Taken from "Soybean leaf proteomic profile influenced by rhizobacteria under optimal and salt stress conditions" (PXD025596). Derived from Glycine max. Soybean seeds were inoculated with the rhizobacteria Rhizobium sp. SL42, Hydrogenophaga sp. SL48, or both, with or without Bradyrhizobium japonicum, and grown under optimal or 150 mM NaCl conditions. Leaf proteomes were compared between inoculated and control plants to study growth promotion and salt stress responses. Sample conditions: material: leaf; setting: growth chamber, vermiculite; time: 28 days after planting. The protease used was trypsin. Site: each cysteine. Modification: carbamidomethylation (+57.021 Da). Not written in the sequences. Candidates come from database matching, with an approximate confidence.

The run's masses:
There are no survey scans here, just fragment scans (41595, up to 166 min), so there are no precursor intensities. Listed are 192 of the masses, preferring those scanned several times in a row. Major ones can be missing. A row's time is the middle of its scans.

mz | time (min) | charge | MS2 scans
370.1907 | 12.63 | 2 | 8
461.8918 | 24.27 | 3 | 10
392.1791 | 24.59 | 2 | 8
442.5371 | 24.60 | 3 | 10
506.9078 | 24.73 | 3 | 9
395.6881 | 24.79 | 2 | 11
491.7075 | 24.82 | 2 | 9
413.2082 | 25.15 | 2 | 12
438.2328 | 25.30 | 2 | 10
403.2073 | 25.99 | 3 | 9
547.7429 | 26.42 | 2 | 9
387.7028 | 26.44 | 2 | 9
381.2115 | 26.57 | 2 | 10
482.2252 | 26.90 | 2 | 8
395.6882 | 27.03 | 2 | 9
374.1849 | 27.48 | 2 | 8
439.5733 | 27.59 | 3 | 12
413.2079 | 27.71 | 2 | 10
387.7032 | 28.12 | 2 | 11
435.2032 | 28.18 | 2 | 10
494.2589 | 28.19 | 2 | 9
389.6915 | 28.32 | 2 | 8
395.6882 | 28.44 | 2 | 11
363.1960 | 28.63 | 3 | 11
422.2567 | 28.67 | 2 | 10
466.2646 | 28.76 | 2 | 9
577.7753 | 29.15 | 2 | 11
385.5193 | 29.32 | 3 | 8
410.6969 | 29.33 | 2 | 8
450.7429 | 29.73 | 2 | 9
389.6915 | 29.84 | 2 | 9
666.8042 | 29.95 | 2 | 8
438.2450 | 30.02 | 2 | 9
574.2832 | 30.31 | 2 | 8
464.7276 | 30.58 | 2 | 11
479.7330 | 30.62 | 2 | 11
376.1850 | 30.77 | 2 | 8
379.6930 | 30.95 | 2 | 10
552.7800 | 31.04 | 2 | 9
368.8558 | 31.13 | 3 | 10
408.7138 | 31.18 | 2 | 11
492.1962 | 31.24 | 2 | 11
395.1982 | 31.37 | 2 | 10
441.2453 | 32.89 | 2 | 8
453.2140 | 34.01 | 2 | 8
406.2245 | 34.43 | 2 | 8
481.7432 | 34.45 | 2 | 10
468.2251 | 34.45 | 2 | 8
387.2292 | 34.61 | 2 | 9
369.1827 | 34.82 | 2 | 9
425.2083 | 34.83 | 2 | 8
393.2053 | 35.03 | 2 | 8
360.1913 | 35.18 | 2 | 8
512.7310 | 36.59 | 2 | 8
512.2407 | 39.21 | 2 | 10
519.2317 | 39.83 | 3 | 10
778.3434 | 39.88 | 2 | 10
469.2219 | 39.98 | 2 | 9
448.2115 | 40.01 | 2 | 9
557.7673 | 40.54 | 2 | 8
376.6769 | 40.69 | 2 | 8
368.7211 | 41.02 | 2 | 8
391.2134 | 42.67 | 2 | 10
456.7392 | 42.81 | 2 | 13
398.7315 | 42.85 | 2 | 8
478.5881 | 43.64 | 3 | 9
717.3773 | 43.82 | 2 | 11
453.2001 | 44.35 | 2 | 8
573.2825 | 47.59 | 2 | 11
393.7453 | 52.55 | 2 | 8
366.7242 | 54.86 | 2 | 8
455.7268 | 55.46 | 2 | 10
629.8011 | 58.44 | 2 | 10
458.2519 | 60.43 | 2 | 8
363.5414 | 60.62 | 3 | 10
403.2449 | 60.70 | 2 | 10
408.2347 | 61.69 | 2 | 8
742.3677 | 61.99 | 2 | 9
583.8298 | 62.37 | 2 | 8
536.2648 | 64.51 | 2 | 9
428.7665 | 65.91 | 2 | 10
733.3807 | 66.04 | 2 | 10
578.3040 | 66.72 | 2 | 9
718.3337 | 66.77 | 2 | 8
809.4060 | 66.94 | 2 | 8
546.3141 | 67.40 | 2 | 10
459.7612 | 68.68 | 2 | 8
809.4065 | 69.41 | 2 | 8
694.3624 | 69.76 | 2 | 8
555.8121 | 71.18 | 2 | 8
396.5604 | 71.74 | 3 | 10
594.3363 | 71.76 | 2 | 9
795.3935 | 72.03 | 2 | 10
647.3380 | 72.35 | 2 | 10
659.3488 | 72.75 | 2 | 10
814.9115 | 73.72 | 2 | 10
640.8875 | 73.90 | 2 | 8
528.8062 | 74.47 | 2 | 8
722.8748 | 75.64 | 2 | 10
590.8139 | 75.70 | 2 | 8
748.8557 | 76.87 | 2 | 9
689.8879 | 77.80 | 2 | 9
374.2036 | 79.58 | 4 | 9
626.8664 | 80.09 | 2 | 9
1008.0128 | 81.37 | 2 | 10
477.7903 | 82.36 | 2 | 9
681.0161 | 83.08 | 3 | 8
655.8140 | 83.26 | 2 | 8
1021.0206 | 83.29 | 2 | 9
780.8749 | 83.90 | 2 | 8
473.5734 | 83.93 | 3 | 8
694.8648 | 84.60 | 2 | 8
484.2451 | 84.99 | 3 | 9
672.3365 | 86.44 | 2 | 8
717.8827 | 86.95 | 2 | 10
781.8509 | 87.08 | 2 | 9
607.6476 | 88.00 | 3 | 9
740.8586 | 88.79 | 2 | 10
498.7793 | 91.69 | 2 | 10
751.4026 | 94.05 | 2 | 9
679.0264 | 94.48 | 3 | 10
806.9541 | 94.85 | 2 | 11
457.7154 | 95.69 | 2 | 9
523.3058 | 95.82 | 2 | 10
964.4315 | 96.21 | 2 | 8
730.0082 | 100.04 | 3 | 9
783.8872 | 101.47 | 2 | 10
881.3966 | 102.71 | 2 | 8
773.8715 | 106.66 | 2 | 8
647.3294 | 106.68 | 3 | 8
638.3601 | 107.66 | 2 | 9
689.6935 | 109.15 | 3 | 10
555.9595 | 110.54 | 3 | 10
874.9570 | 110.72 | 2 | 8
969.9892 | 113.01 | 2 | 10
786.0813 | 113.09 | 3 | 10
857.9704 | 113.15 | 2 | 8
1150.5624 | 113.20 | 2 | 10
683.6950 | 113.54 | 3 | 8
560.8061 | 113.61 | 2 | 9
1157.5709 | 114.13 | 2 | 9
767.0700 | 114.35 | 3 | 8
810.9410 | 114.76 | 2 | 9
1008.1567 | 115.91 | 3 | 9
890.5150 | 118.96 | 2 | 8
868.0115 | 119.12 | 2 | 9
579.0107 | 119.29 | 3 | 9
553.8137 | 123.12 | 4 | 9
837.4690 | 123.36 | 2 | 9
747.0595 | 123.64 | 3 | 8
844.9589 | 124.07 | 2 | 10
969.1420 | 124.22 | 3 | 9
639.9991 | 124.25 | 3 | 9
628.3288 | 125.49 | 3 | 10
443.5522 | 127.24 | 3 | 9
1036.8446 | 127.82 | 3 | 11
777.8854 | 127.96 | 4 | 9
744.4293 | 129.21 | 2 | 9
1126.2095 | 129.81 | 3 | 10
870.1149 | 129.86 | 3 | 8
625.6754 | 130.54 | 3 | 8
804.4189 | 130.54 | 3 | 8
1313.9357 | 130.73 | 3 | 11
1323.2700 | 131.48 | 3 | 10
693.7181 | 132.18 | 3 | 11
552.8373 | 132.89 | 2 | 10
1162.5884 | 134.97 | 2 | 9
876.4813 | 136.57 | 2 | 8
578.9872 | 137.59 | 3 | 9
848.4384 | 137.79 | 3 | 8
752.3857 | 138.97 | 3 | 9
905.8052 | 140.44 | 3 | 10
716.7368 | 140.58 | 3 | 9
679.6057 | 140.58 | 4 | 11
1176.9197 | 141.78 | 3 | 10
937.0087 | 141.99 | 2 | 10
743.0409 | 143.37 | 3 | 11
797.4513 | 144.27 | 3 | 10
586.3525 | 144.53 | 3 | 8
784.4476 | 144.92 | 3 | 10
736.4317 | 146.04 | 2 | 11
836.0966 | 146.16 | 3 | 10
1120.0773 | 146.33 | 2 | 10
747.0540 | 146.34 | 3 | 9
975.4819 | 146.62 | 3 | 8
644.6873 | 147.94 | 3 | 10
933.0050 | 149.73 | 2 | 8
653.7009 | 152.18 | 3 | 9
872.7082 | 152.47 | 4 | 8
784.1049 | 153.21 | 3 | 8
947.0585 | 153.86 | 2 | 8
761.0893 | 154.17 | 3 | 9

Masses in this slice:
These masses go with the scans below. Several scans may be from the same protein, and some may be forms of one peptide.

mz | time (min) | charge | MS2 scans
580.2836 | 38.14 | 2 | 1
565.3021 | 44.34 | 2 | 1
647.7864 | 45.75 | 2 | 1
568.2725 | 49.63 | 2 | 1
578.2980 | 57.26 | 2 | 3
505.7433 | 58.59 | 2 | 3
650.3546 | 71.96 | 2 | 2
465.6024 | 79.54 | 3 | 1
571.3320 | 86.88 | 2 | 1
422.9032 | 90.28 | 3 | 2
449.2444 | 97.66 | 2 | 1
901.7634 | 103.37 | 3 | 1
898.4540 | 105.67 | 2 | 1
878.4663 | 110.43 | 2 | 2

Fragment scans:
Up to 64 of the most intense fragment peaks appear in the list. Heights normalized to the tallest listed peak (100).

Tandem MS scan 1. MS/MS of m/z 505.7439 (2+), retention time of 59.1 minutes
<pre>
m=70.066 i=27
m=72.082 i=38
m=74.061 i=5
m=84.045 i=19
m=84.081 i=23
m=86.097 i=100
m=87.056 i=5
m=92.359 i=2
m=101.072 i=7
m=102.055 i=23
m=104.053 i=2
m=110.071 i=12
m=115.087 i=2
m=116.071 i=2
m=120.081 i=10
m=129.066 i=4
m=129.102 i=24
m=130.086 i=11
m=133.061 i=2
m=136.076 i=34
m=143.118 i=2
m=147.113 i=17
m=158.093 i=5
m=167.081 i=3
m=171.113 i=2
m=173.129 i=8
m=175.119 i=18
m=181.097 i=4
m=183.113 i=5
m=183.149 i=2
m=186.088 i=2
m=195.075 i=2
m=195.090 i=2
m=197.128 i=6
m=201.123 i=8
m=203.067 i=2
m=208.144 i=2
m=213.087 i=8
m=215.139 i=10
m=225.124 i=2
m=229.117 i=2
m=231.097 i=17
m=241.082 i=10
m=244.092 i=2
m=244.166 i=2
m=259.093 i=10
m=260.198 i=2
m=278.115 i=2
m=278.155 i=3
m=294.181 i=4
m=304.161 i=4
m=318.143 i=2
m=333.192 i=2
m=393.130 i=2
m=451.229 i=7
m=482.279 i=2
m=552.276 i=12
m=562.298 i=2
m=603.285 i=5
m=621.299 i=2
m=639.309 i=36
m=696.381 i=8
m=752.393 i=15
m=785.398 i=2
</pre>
Fragment assignments:
ion	m/z
immonium T	74.061
immonium E-H2O	84.045
immonium L/I	86.097
a1	102.055
immonium F	120.081
y1-NH3	158.093
int IS-CO	173.129
y1	175.119
int IS-H2O	183.113
int IS	201.123
a2	231.097
b2-H2O	241.082
b2	259.093
y2	304.161
y3	451.229
y4	552.276
y5-H2O	621.299
y5	639.309
y6	752.393
Candidate: EEISTFER
Conf.: confident, 99%
Source protein: PI-PLC Y-box domain-containing protein (LOC100803590, I1L9R9)

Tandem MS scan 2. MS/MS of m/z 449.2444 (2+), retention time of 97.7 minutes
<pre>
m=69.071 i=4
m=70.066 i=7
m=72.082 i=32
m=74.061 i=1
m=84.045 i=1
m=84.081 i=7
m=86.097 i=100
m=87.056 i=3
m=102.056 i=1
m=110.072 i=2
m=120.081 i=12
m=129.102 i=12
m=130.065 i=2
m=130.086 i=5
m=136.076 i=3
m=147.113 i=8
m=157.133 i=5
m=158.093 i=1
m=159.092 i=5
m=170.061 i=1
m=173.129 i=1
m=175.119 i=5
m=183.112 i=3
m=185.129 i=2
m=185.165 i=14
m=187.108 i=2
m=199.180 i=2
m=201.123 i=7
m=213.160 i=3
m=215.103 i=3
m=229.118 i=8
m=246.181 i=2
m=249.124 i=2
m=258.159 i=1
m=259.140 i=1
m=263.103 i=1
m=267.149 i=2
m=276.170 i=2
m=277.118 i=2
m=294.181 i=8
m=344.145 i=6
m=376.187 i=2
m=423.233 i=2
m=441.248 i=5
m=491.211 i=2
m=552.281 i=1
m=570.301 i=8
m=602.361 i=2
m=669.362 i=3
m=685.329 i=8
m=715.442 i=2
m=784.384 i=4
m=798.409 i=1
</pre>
Fragment assignments:
ion	m/z
immonium V	72.082
immonium T	74.061
immonium L/I	86.097
immonium F	120.081
y1-NH3	158.093
y1	175.119
a2	185.165
int LD-CO	201.123
b2	213.160
int LD	229.118
int FT	249.124
y2-H2O	258.159
y2-NH3	259.140
int DF	263.103
y2	276.170
int LDF	376.187
y3	423.233
y4	570.301
y5	685.329
y6	798.409
Candidate: VLDFFTR
Conf.: confident, 99%
Source protein: Aldehyde dehydrogenase domain-containing protein (ALDH12A3, A0A0R0FAJ6)

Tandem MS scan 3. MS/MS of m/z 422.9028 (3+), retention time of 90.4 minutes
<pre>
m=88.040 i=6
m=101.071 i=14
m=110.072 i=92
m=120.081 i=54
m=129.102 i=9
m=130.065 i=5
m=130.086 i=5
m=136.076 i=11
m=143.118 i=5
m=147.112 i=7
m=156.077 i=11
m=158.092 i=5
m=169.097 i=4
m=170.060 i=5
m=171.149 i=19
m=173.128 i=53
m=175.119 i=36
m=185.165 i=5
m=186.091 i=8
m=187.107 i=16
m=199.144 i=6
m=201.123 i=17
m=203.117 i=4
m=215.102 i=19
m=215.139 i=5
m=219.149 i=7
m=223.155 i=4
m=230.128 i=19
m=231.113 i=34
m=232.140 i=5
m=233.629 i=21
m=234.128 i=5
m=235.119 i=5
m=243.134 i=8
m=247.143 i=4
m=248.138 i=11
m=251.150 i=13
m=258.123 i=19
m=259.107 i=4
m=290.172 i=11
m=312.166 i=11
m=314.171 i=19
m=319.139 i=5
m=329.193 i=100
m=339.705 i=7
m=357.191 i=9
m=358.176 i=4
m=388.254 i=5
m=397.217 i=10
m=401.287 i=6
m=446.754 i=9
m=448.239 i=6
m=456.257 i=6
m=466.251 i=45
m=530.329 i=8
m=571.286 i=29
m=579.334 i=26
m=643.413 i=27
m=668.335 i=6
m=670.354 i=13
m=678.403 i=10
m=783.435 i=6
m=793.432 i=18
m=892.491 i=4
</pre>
Fragment assignments:
ion	m/z
immonium D	88.040
a1	101.071
immonium H	110.072
immonium F	120.081
y1-NH3	158.092
int VV-CO	171.149
y1	175.119
int VD-CO	187.107
int VV	199.144
int VD	215.102
int FV-CO	219.149
int LH-CO	223.155
y2	232.140
y4++	233.629
int HP	235.119
int FV	247.143
a2	248.138
int LH	251.150
b2-H2O	258.123
b2-NH3	259.107
y5++	290.172
y3-NH3	312.166
int VVD	314.171
y3	329.193
y6++	339.705
b3-H2O	357.191
b3-NH3	358.176
y7++	397.217
y8++	446.754
y4-H2O	448.239
b4-H2O	456.257
y4	466.251
b5-H2O	571.286
y5	579.334
b6-H2O	670.354
y6	678.403
b7-H2O	783.435
y7	793.432
y8	892.491
Candidate: QFVVDVLHPGR
Conf.: confident, 99%
Source protein: 40S ribosomal protein S24 (LOC100802918, C6TAW2)

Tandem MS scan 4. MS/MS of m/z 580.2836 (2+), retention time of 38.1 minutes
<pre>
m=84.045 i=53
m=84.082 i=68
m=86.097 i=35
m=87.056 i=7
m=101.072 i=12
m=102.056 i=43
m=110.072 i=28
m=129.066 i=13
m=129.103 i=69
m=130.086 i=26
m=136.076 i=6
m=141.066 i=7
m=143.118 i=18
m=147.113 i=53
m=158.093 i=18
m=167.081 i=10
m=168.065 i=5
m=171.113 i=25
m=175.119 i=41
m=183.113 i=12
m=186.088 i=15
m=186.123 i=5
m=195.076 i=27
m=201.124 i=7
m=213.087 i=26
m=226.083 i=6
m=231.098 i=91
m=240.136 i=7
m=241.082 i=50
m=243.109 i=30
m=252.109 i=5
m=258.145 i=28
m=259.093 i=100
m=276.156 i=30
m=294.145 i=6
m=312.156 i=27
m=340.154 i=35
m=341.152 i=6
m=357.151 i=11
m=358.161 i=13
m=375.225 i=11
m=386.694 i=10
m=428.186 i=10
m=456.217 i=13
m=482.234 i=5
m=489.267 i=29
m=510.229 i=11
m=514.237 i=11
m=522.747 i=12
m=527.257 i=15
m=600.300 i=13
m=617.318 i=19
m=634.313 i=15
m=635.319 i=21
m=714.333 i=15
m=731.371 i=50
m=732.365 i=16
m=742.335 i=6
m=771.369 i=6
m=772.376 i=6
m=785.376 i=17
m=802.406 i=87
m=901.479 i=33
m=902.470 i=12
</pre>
Fragment assignments:
ion	m/z
immonium E-H2O	84.045
immonium K-NH3	84.082
immonium N	87.056
immonium Q	101.072
a1	102.056
y1-H2O	129.103
y1-NH3	130.086
int VA-CO	143.118
y1	147.113
int AN-CO	158.093
int VA	171.113
int AN	186.088
a2	231.098
b2-H2O	241.082
int NQ	243.109
y2-H2O	258.145
b2	259.093
y2	276.156
b3-H2O	340.154
int NQN	357.151
b3	358.161
y3	375.225
int ANQN	428.186
int NQNV	456.217
y4	489.267
y5-NH3	600.300
y6	731.371
y7-NH3	785.376
y7	802.406
y8	901.479
Candidate: EEVANQNVEK
Conf.: confident, 99%
Source protein: Uncharacterized protein (GLYMA_02G293700, A0A0R0L360)

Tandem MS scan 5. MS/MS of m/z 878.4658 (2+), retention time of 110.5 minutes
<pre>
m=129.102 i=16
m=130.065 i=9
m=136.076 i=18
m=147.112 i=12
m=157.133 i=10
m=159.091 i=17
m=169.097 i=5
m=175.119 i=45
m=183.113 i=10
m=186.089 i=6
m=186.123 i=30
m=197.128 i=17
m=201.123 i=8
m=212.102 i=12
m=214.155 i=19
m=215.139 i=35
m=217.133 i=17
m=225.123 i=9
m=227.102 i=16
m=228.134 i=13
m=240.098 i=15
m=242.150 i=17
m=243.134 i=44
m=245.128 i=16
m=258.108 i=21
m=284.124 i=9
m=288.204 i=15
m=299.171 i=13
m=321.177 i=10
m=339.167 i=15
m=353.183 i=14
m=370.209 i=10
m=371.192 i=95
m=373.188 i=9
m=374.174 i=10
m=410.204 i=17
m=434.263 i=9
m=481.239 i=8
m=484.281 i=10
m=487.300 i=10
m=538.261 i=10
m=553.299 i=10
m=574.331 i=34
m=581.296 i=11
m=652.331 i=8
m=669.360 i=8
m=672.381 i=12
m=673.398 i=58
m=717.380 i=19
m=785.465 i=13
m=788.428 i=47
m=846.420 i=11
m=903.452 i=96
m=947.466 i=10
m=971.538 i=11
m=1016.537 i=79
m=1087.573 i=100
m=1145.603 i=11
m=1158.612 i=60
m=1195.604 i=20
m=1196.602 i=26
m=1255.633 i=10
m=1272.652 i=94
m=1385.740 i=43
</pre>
Fragment assignments:
ion	m/z
y1	175.119
int NA	186.089
int QL-CO	214.155
a2	215.139
b2-H2O	225.123
int LN	228.134
int EQ-H2O	240.098
int QL	242.150
b2	243.134
int EQ	258.108
y2	288.204
int LNA	299.171
b3-H2O	353.183
int LNAA	370.209
b3	371.192
b4	484.281
y4	487.300
y5	574.331
b5-NH3	581.296
b6-NH3	652.331
b6	669.360
y6	673.398
y7	788.428
y8	903.452
y9	1016.537
y10	1087.573
y11	1158.612
y12-NH3	1255.633
y12	1272.652
y13	1385.740
Candidate: IEQLNAAIDDVSAQLR
Conf.: confident, 99%
Source protein: Fumarate reductase/succinate dehydrogenase flavoprotein-like C-terminal domain-containing protein (C6T5C4)

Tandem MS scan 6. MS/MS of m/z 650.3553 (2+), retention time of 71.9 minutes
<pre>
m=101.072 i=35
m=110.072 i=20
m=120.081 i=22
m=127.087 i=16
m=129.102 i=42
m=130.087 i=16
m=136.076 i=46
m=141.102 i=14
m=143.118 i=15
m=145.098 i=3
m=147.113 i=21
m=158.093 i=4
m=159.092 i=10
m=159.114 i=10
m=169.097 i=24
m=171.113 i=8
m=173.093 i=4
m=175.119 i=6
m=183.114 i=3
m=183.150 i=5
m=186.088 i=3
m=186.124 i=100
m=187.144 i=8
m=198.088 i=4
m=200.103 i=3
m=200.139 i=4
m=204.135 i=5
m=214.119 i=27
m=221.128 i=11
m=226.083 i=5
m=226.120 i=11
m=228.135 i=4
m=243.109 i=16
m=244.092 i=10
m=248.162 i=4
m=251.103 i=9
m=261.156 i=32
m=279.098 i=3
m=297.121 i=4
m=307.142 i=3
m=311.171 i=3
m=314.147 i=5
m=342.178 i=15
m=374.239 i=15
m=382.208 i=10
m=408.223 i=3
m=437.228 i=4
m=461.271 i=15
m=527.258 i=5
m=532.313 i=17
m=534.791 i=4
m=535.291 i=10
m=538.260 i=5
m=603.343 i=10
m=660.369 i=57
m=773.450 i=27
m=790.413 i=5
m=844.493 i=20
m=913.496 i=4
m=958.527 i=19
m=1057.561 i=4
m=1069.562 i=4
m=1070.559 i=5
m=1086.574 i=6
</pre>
Fragment assignments:
ion	m/z
immonium Q	101.072
y1-H2O	129.102
y1-NH3	130.087
int LG-CO	143.118
y1	147.113
int NA-CO	158.093
int LG	171.113
int NA	186.088
a2	186.124
int GAA	200.103
int VQ-CO	200.139
y2	204.135
b2	214.119
int VQ	228.135
int QN	243.109
y3	261.156
int QNA	314.147
b3	342.178
y4	374.239
y5	461.271
b5	527.258
y6	532.313
y12-H2O++	534.791
y12-NH3++	535.291
y7	603.343
y8	660.369
y9	773.450
y10	844.493
y11	958.527
y12-NH3	1069.562
y12-NH3 isotope	1070.559
y12	1086.574
Candidate: NVQNALGAASLGGK
Conf.: confident, 99%
Source protein: glucan endo-1,3-beta-D-glucosidase (LOC100778892, I1K775)

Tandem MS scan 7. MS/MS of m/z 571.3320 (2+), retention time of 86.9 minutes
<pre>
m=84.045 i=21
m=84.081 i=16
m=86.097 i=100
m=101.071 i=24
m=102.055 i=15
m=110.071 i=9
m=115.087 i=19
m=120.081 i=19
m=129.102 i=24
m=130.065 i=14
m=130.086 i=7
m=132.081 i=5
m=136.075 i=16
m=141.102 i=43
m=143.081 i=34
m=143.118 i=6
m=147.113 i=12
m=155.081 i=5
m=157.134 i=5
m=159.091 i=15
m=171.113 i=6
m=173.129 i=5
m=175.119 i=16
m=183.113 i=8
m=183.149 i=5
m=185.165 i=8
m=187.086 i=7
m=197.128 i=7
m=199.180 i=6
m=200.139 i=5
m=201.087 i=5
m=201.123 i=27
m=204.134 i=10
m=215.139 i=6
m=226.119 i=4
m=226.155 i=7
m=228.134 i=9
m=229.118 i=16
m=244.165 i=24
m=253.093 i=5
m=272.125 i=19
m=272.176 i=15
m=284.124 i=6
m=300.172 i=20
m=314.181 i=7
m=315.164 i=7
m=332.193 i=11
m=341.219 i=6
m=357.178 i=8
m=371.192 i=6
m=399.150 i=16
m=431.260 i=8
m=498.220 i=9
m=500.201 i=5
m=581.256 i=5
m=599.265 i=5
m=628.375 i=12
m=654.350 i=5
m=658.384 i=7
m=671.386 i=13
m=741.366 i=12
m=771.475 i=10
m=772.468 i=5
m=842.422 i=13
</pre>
Fragment assignments:
ion	m/z
immonium E-H2O	84.045
immonium K-NH3	84.081
immonium L/I	86.097
immonium Q	101.071
immonium E	102.055
a2	115.087
y1-H2O	129.102
y1-NH3	130.086
b2	143.081
y1	147.113
y2	204.134
b3	272.125
y3-H2O	314.181
y3-NH3	315.164
y3	332.193
int LNL	341.219
b4	371.192
y4	431.260
y6	658.384
y7	771.475
Candidate: AAEVLNLVQGK
Conf.: confident, 99%
Source protein: Aldehyde dehydrogenase domain-containing protein (ALDH12A3, A0A0R0FAJ6)

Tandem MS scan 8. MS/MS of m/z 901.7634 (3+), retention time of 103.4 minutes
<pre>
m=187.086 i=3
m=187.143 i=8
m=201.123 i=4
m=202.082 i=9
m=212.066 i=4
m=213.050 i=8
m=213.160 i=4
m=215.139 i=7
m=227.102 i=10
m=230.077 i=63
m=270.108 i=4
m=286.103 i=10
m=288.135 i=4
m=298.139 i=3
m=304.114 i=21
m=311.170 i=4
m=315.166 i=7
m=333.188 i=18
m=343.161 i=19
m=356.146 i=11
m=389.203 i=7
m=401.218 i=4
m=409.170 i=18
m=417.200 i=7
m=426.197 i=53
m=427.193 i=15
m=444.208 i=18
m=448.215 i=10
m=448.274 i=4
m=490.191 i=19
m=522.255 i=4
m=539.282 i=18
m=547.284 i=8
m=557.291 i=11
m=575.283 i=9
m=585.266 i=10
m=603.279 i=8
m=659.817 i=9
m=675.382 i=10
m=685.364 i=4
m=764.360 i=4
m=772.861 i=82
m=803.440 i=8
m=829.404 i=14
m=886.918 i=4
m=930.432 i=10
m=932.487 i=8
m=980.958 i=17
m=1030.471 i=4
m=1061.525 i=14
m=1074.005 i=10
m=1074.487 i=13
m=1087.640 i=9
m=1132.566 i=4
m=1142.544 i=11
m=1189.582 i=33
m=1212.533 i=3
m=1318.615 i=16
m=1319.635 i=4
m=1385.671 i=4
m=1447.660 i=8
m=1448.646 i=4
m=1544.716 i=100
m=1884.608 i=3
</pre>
Fragment assignments:
ion	m/z
int LT-CO	187.143
a2	202.082
b2-H2O	212.066
b2-NH3	213.050
int LT	215.139
int PE	227.102
b2	230.077
int TSD-H2O	286.103
int WT	288.135
int TSD	304.114
a3	315.166
y3	333.188
b3	343.161
int PEE	356.146
int TLW	401.218
int TSDI	417.200
b4-H2O	426.197
b4	444.208
y4	448.215
int WTSD	490.191
y9-H2O++	522.255
b5-H2O	539.282
y5	547.284
b5	557.291
y12++	659.817
y6	675.382
y14++	772.861
y7	803.440
y15++	829.404
y16++	886.918
y17++	930.432
y8	932.487
y18++	980.958
y9	1061.525
y19++	1074.005
y10	1132.566
b10-NH3	1142.544
y11	1189.582
y12	1318.615
b12	1385.671
y13	1447.660
y14	1544.716
Candidate: DNLTLWTSDIPEEGAEEQKVDSAR
Conf.: confident, 99%
Source protein: 14-3-3 domain-containing protein (SGF14L, A0A0R4J3S4)

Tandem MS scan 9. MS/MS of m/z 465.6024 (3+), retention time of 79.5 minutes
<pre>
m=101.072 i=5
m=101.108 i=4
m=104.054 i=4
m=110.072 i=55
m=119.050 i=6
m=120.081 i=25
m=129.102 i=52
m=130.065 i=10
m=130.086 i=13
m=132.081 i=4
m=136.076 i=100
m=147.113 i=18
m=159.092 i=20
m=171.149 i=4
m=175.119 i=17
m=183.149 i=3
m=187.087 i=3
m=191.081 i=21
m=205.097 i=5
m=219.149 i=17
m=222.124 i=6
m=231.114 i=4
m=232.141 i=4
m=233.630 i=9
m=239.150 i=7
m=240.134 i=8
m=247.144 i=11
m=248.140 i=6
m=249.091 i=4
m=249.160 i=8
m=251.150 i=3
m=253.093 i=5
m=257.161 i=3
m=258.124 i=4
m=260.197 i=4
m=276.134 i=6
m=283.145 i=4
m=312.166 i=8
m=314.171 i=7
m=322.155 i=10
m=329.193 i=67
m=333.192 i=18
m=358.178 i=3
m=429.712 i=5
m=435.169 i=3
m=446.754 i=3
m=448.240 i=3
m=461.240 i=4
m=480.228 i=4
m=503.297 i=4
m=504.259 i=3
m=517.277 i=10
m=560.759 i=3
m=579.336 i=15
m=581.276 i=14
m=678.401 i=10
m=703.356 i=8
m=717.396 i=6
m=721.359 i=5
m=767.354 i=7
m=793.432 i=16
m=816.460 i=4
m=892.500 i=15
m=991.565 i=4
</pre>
Compared with scan 3, this peptide measures about 128.10 Da heavier. The peaks in common include that scan's y2, y3, y4++, y5, y6, y7, y8 and y8++.
Fragment assignments:
ion	m/z
immonium Q	101.072
a1	101.108
immonium H	110.072
b2-H2O++	120.081
y1	175.119
y2	232.141
y4++	233.630
b2-H2O	239.150
b2-NH3	240.134
b2	257.161
y3-NH3	312.166
int VVD	314.171
y3	329.193
y8++	446.754
y4-H2O	448.240
int FVVD	461.240
b4	503.297
y5	579.336
y6	678.401
b6	717.396
y7	793.432
b7	816.460
y8	892.500
y9	991.565
Candidate: KQFVVDVLHPGR
Conf.: confident, 99%
Source protein: 40S ribosomal protein S24 (LOC100802918, C6TAW2)

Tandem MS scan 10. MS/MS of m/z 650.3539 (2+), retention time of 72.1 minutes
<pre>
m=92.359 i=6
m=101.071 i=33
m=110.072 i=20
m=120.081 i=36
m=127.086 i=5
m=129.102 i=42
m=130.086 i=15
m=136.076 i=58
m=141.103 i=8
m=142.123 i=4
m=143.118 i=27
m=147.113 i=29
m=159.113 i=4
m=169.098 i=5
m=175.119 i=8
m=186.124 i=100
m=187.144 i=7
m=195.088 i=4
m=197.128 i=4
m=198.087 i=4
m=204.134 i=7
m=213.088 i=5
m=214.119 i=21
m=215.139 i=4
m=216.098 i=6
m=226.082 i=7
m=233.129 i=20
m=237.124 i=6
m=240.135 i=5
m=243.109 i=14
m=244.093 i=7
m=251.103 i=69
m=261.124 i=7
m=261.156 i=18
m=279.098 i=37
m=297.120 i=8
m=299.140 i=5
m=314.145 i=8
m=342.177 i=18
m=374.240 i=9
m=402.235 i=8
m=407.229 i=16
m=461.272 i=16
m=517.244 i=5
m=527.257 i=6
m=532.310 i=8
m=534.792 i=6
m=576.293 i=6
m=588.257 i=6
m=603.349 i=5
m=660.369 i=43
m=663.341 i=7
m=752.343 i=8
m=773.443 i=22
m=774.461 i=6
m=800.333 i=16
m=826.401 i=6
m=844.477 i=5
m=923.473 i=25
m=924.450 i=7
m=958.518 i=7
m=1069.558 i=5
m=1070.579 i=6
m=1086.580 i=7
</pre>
Same precursor as scan 6 and at about the same time. Shared peaks include that scan's y5, y6, y7, y8, y9, y10, y11 and y12.
Fragment assignments:
ion	m/z
immonium Q	101.071
y1-H2O	129.102
y1-NH3	130.086
y1	147.113
a2	186.124
y2	204.134
b2	214.119
y3	261.156
int QNA	314.145
b3	342.177
y4	374.240
y5	461.272
b5	527.257
y6	532.310
y12-H2O++	534.792
y7	603.349
y8	660.369
y9	773.443
y10	844.477
y11	958.518
y12-NH3	1069.558
y12	1086.580
Candidate: NVQNALGAASLGGK
Conf.: confident, 99%
Source protein: glucan endo-1,3-beta-D-glucosidase (LOC100778892, I1K775)

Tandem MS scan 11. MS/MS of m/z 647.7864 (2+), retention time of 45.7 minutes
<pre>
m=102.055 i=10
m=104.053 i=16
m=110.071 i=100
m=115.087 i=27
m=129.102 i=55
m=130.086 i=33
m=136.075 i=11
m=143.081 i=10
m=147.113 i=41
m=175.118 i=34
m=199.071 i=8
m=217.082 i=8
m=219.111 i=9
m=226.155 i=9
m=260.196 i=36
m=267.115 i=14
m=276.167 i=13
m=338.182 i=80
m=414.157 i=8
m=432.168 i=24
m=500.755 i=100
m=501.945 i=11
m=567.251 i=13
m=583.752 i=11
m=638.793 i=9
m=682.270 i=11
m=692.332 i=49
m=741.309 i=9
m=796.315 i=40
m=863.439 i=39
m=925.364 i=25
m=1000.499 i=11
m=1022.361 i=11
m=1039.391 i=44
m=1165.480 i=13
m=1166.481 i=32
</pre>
Fragment assignments:
ion	m/z
immonium E	102.055
a2	115.087
immonium Y	136.075
b2	143.081
y1	175.118
y2	338.182
y4	567.251
y5	682.270
y6	796.315
y7	925.364
y8	1039.391
Candidate: AAINENDNDYR
Conf.: confident, 99%
Source protein: AP-1 complex subunit gamma (LOC100815152, K7K676)

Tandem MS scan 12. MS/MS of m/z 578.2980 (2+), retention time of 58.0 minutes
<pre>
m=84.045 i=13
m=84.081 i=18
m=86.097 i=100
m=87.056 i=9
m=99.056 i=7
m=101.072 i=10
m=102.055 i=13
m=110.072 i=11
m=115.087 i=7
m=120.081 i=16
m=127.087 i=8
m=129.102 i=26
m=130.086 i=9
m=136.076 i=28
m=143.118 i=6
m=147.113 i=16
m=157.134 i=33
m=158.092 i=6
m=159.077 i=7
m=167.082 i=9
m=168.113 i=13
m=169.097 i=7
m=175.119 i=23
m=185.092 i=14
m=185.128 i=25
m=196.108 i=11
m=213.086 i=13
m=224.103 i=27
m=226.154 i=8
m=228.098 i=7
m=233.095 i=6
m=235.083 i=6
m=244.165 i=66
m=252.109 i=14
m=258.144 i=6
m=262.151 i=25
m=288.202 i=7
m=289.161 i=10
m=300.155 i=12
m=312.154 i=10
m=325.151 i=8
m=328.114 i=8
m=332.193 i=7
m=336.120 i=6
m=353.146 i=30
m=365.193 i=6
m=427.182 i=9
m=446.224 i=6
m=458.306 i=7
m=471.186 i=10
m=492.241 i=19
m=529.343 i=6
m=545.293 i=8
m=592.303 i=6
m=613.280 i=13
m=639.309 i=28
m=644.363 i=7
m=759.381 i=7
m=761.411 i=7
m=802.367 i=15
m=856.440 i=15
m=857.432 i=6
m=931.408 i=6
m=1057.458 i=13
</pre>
Fragment assignments:
ion	m/z
immonium K-NH3	84.081
immonium L/I	86.097
y1-H2O	129.102
y1-NH3	130.086
y1	147.113
a2	157.134
b2	185.128
y2-H2O	226.154
y2	244.165
b3	300.155
int PDV	312.154
int DPD	328.114
int DPDV	427.182
y4	446.224
y5	545.293
int PDVVSD	613.280
y6	644.363
y7	759.381
y8	856.440
Candidate: LADPDVVSDPK
Conf.: confident, 99%
Source protein: Prokaryotic-type class I peptide chain release factors domain-containing protein (LOC100777225, I1JQI6)

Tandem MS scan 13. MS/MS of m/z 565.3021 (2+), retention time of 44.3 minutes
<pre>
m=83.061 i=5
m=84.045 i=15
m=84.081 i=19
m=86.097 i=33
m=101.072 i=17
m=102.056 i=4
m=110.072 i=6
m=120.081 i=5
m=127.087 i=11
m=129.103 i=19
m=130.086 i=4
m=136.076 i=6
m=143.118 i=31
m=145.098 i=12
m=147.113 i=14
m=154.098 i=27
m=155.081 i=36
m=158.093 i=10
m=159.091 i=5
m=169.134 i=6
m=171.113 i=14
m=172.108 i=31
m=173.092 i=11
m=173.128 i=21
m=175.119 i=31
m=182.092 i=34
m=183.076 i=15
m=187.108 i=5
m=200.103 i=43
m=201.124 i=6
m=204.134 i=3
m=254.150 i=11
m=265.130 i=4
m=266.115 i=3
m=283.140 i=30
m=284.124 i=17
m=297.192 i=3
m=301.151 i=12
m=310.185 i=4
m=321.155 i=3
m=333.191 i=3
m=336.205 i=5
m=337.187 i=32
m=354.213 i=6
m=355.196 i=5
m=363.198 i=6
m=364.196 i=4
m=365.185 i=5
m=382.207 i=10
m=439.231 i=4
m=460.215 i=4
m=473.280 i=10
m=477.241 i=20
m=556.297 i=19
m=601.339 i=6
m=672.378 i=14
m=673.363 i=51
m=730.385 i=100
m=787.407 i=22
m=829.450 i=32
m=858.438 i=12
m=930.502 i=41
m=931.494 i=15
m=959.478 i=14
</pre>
Fragment assignments:
ion	m/z
immonium Q-NH3	84.045
immonium Q	101.072
a2	143.118
y1-NH3	158.093
b2	171.113
y1	175.119
b3-H2O	254.150
y4	473.280
parent-H2O++	556.297
y5	601.339
y6	672.378
y7	787.407
y8	858.438
y9	959.478
Candidate: AVTADAQAVQR
Conf.: confident, 99%
Source protein: AP-1 complex subunit gamma (LOC100815152, K7K676)
Looks chimeric with: QATVGPVNTSR (2+), giving b2 200.103, b3 301.151, y3 363.198, y4 477.241, y6 673.363, y7 730.385, y8 829.450, y9 930.502

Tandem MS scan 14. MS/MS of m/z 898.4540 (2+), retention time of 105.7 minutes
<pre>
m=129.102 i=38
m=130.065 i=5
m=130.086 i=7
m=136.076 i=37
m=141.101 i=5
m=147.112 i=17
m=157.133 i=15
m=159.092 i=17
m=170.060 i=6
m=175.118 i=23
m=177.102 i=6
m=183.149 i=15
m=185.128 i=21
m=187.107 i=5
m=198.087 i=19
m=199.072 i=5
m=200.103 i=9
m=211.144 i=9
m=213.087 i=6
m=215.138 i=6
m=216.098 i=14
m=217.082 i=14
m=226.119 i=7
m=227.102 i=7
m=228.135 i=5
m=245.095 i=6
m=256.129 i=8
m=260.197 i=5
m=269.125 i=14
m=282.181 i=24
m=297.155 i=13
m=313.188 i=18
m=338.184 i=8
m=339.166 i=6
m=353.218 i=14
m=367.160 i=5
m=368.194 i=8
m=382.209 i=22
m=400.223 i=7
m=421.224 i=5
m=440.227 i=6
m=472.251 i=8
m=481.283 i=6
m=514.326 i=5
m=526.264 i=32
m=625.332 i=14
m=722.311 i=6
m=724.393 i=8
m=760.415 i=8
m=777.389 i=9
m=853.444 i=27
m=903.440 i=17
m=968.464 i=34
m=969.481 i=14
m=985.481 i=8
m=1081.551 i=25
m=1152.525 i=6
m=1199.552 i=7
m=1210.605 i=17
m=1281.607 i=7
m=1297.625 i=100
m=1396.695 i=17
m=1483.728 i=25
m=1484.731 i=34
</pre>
Fragment assignments:
ion	m/z
immonium Y	136.076
a2	157.133
y1	175.118
b2	185.128
int SV	187.107
int QS-H2O	198.087
int SE-H2O	199.072
int AQ	200.103
int QS	216.098
int SE	217.082
b3	313.188
y2	338.184
b4-H2O	382.209
b4	400.223
y3-H2O	421.224
b5-H2O	481.283
y4	526.264
y5	625.332
y6	724.393
y7	853.444
y8	968.464
y9	1081.551
y10	1210.605
y11	1297.625
y12	1396.695
y13	1483.728
y13 isotope	1484.731
Candidate: LAQSVSELDEVVSTYR
Conf.: confident, 99%
Source protein: Prokaryotic-type class I peptide chain release factors domain-containing protein (LOC100777225, I1JQI6)

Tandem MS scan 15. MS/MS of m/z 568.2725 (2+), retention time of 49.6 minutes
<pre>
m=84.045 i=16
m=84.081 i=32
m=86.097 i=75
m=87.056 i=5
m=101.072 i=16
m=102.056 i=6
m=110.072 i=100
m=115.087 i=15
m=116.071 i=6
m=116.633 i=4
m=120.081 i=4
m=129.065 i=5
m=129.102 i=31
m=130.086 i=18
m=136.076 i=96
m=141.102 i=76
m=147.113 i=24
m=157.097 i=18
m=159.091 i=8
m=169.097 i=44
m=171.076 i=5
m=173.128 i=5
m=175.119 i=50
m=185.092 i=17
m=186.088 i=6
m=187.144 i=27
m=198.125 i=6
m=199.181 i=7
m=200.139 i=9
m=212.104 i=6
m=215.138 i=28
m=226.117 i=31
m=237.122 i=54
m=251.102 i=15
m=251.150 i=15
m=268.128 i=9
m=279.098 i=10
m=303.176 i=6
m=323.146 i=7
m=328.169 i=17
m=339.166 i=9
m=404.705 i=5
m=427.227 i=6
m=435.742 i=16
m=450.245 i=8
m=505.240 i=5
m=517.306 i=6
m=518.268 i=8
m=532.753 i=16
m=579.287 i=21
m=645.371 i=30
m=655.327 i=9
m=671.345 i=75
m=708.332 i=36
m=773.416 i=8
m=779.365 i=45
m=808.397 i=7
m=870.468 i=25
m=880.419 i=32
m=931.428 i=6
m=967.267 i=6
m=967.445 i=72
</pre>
Fragment assignments:
ion	m/z
immonium E-H2O	84.045
immonium Q	101.072
immonium E	102.056
immonium F	120.081
a2	141.102
b2	169.097
y1	175.119
y2	303.176
b4-H2O	339.166
y3	450.245
y9++	532.753
y4	579.287
y5	708.332
y6	779.365
y7	880.419
y8	967.445
Candidate: APSTAEEFQR
Conf.: confident, 99%
Source protein: Uncharacterized protein (GLYMA_02G293700, A0A0R0L360)

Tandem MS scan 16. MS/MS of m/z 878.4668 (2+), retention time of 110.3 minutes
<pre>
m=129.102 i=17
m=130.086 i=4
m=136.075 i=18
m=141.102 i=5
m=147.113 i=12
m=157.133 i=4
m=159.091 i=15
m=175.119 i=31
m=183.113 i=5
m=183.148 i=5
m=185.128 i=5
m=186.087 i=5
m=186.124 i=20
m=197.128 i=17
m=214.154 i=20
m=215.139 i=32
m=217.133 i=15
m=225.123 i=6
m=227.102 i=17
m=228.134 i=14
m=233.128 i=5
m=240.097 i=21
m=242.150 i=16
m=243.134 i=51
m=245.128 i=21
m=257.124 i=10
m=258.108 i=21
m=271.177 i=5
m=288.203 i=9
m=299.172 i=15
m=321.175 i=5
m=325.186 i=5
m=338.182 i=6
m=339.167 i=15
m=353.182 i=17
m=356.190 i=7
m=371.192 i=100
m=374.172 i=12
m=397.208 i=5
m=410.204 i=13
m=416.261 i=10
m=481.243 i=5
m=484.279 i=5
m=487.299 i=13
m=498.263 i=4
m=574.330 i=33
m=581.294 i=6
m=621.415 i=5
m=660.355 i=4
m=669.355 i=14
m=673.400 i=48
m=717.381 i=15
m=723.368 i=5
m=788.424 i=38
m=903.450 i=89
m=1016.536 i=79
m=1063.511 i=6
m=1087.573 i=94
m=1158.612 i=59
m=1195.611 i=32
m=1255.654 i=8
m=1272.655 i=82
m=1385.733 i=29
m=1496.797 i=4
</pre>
Same precursor as scan 5 and at about the same time. The peaks in common include scan 5's y6, y7, y8, y9, y10, y11, y12 and y13.
Fragment assignments:
ion	m/z
int AI-CO	157.133
y1	175.119
int AI	185.128
int NA	186.087
int QL-CO	214.154
a2	215.139
b2-H2O	225.123
int LN	228.134
int EQ-H2O	240.097
int QL	242.150
b2	243.134
int NAA	257.124
int EQ	258.108
y2-NH3	271.177
y2	288.203
int LNA	299.172
b3-H2O	353.182
int QLN	356.190
b3	371.192
y3	416.261
b4	484.279
y4	487.299
y5	574.330
b5-NH3	581.294
b6	669.355
y6	673.400
b7-NH3	723.368
y7	788.424
y8	903.450
y9	1016.536
y10	1087.573
y11	1158.612
y12	1272.655
y13	1385.733
Candidate: IEQLNAAIDDVSAQLR
Conf.: confident, 99%
Source protein: Fumarate reductase/succinate dehydrogenase flavoprotein-like C-terminal domain-containing protein (C6T5C4)

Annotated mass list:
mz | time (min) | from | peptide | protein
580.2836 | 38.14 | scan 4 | EEVANQNVEK | Uncharacterized protein (A0A0R0L360)
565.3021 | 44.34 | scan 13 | AVTADAQAVQR | AP-1 complex subunit gamma (K7K676)
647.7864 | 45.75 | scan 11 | AAINENDNDYR | AP-1 complex subunit gamma (K7K676)
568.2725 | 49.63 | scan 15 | APSTAEEFQR | Uncharacterized protein (A0A0R0L360)
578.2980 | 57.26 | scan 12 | LADPDVVSDPK | Prokaryotic-type class I peptide chain release factors domain-containing protein (I1JQI6)
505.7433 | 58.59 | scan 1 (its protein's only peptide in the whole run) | EEISTFER | PI-PLC Y-box domain-containing protein (I1L9R9) (rests on one peptide)
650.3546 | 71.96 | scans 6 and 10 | NVQNALGAASLGGK | glucan endo-1,3-beta-D-glucosidase (I1K775)
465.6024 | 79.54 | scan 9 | KQFVVDVLHPGR | 40S ribosomal protein S24 (C6TAW2)
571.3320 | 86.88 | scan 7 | AAEVLNLVQGK | ALDH12A3
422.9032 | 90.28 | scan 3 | QFVVDVLHPGR | 40S ribosomal protein S24 (C6TAW2)
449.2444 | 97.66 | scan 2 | VLDFFTR | ALDH12A3
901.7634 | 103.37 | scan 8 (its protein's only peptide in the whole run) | DNLTLWTSDIPEEGAEEQKVDSAR | SGF14L (rests on one peptide)
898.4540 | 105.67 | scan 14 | LAQSVSELDEVVSTYR | Prokaryotic-type class I peptide chain release factors domain-containing protein (I1JQI6)
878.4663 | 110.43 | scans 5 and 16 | IEQLNAAIDDVSAQLR | Fumarate reductase/succinate dehydrogenase flavoprotein-like C-terminal domain-containing protein (C6T5C4)

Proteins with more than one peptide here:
- Scans 2 and 7: 2 peptides of Aldehyde dehydrogenase domain-containing protein (ALDH12A3, A0A0R0FAJ6). These scans cover residues 48-58 and 146-152 of its 567 residues.
- Scans 3 and 9: 2 peptides of 40S ribosomal protein S24 (LOC100802918, C6TAW2). These scans cover residues 22-33 of its 137 residues.
- Scans 4 and 15: 2 peptides of Uncharacterized protein (GLYMA_02G293700, A0A0R0L360). These scans cover residues 67-76 and 87-96 of its 116 residues.
- Scans 11 and 13: 2 peptides of AP-1 complex subunit gamma (LOC100815152, K7K676). These scans cover residues 39-49 and 339-349 of its 873 residues.
- Scans 12 and 14: 2 peptides of Prokaryotic-type class I peptide chain release factors domain-containing protein (LOC100777225, I1JQI6). These scans cover residues 85-95 and 100-115 of its 429 residues.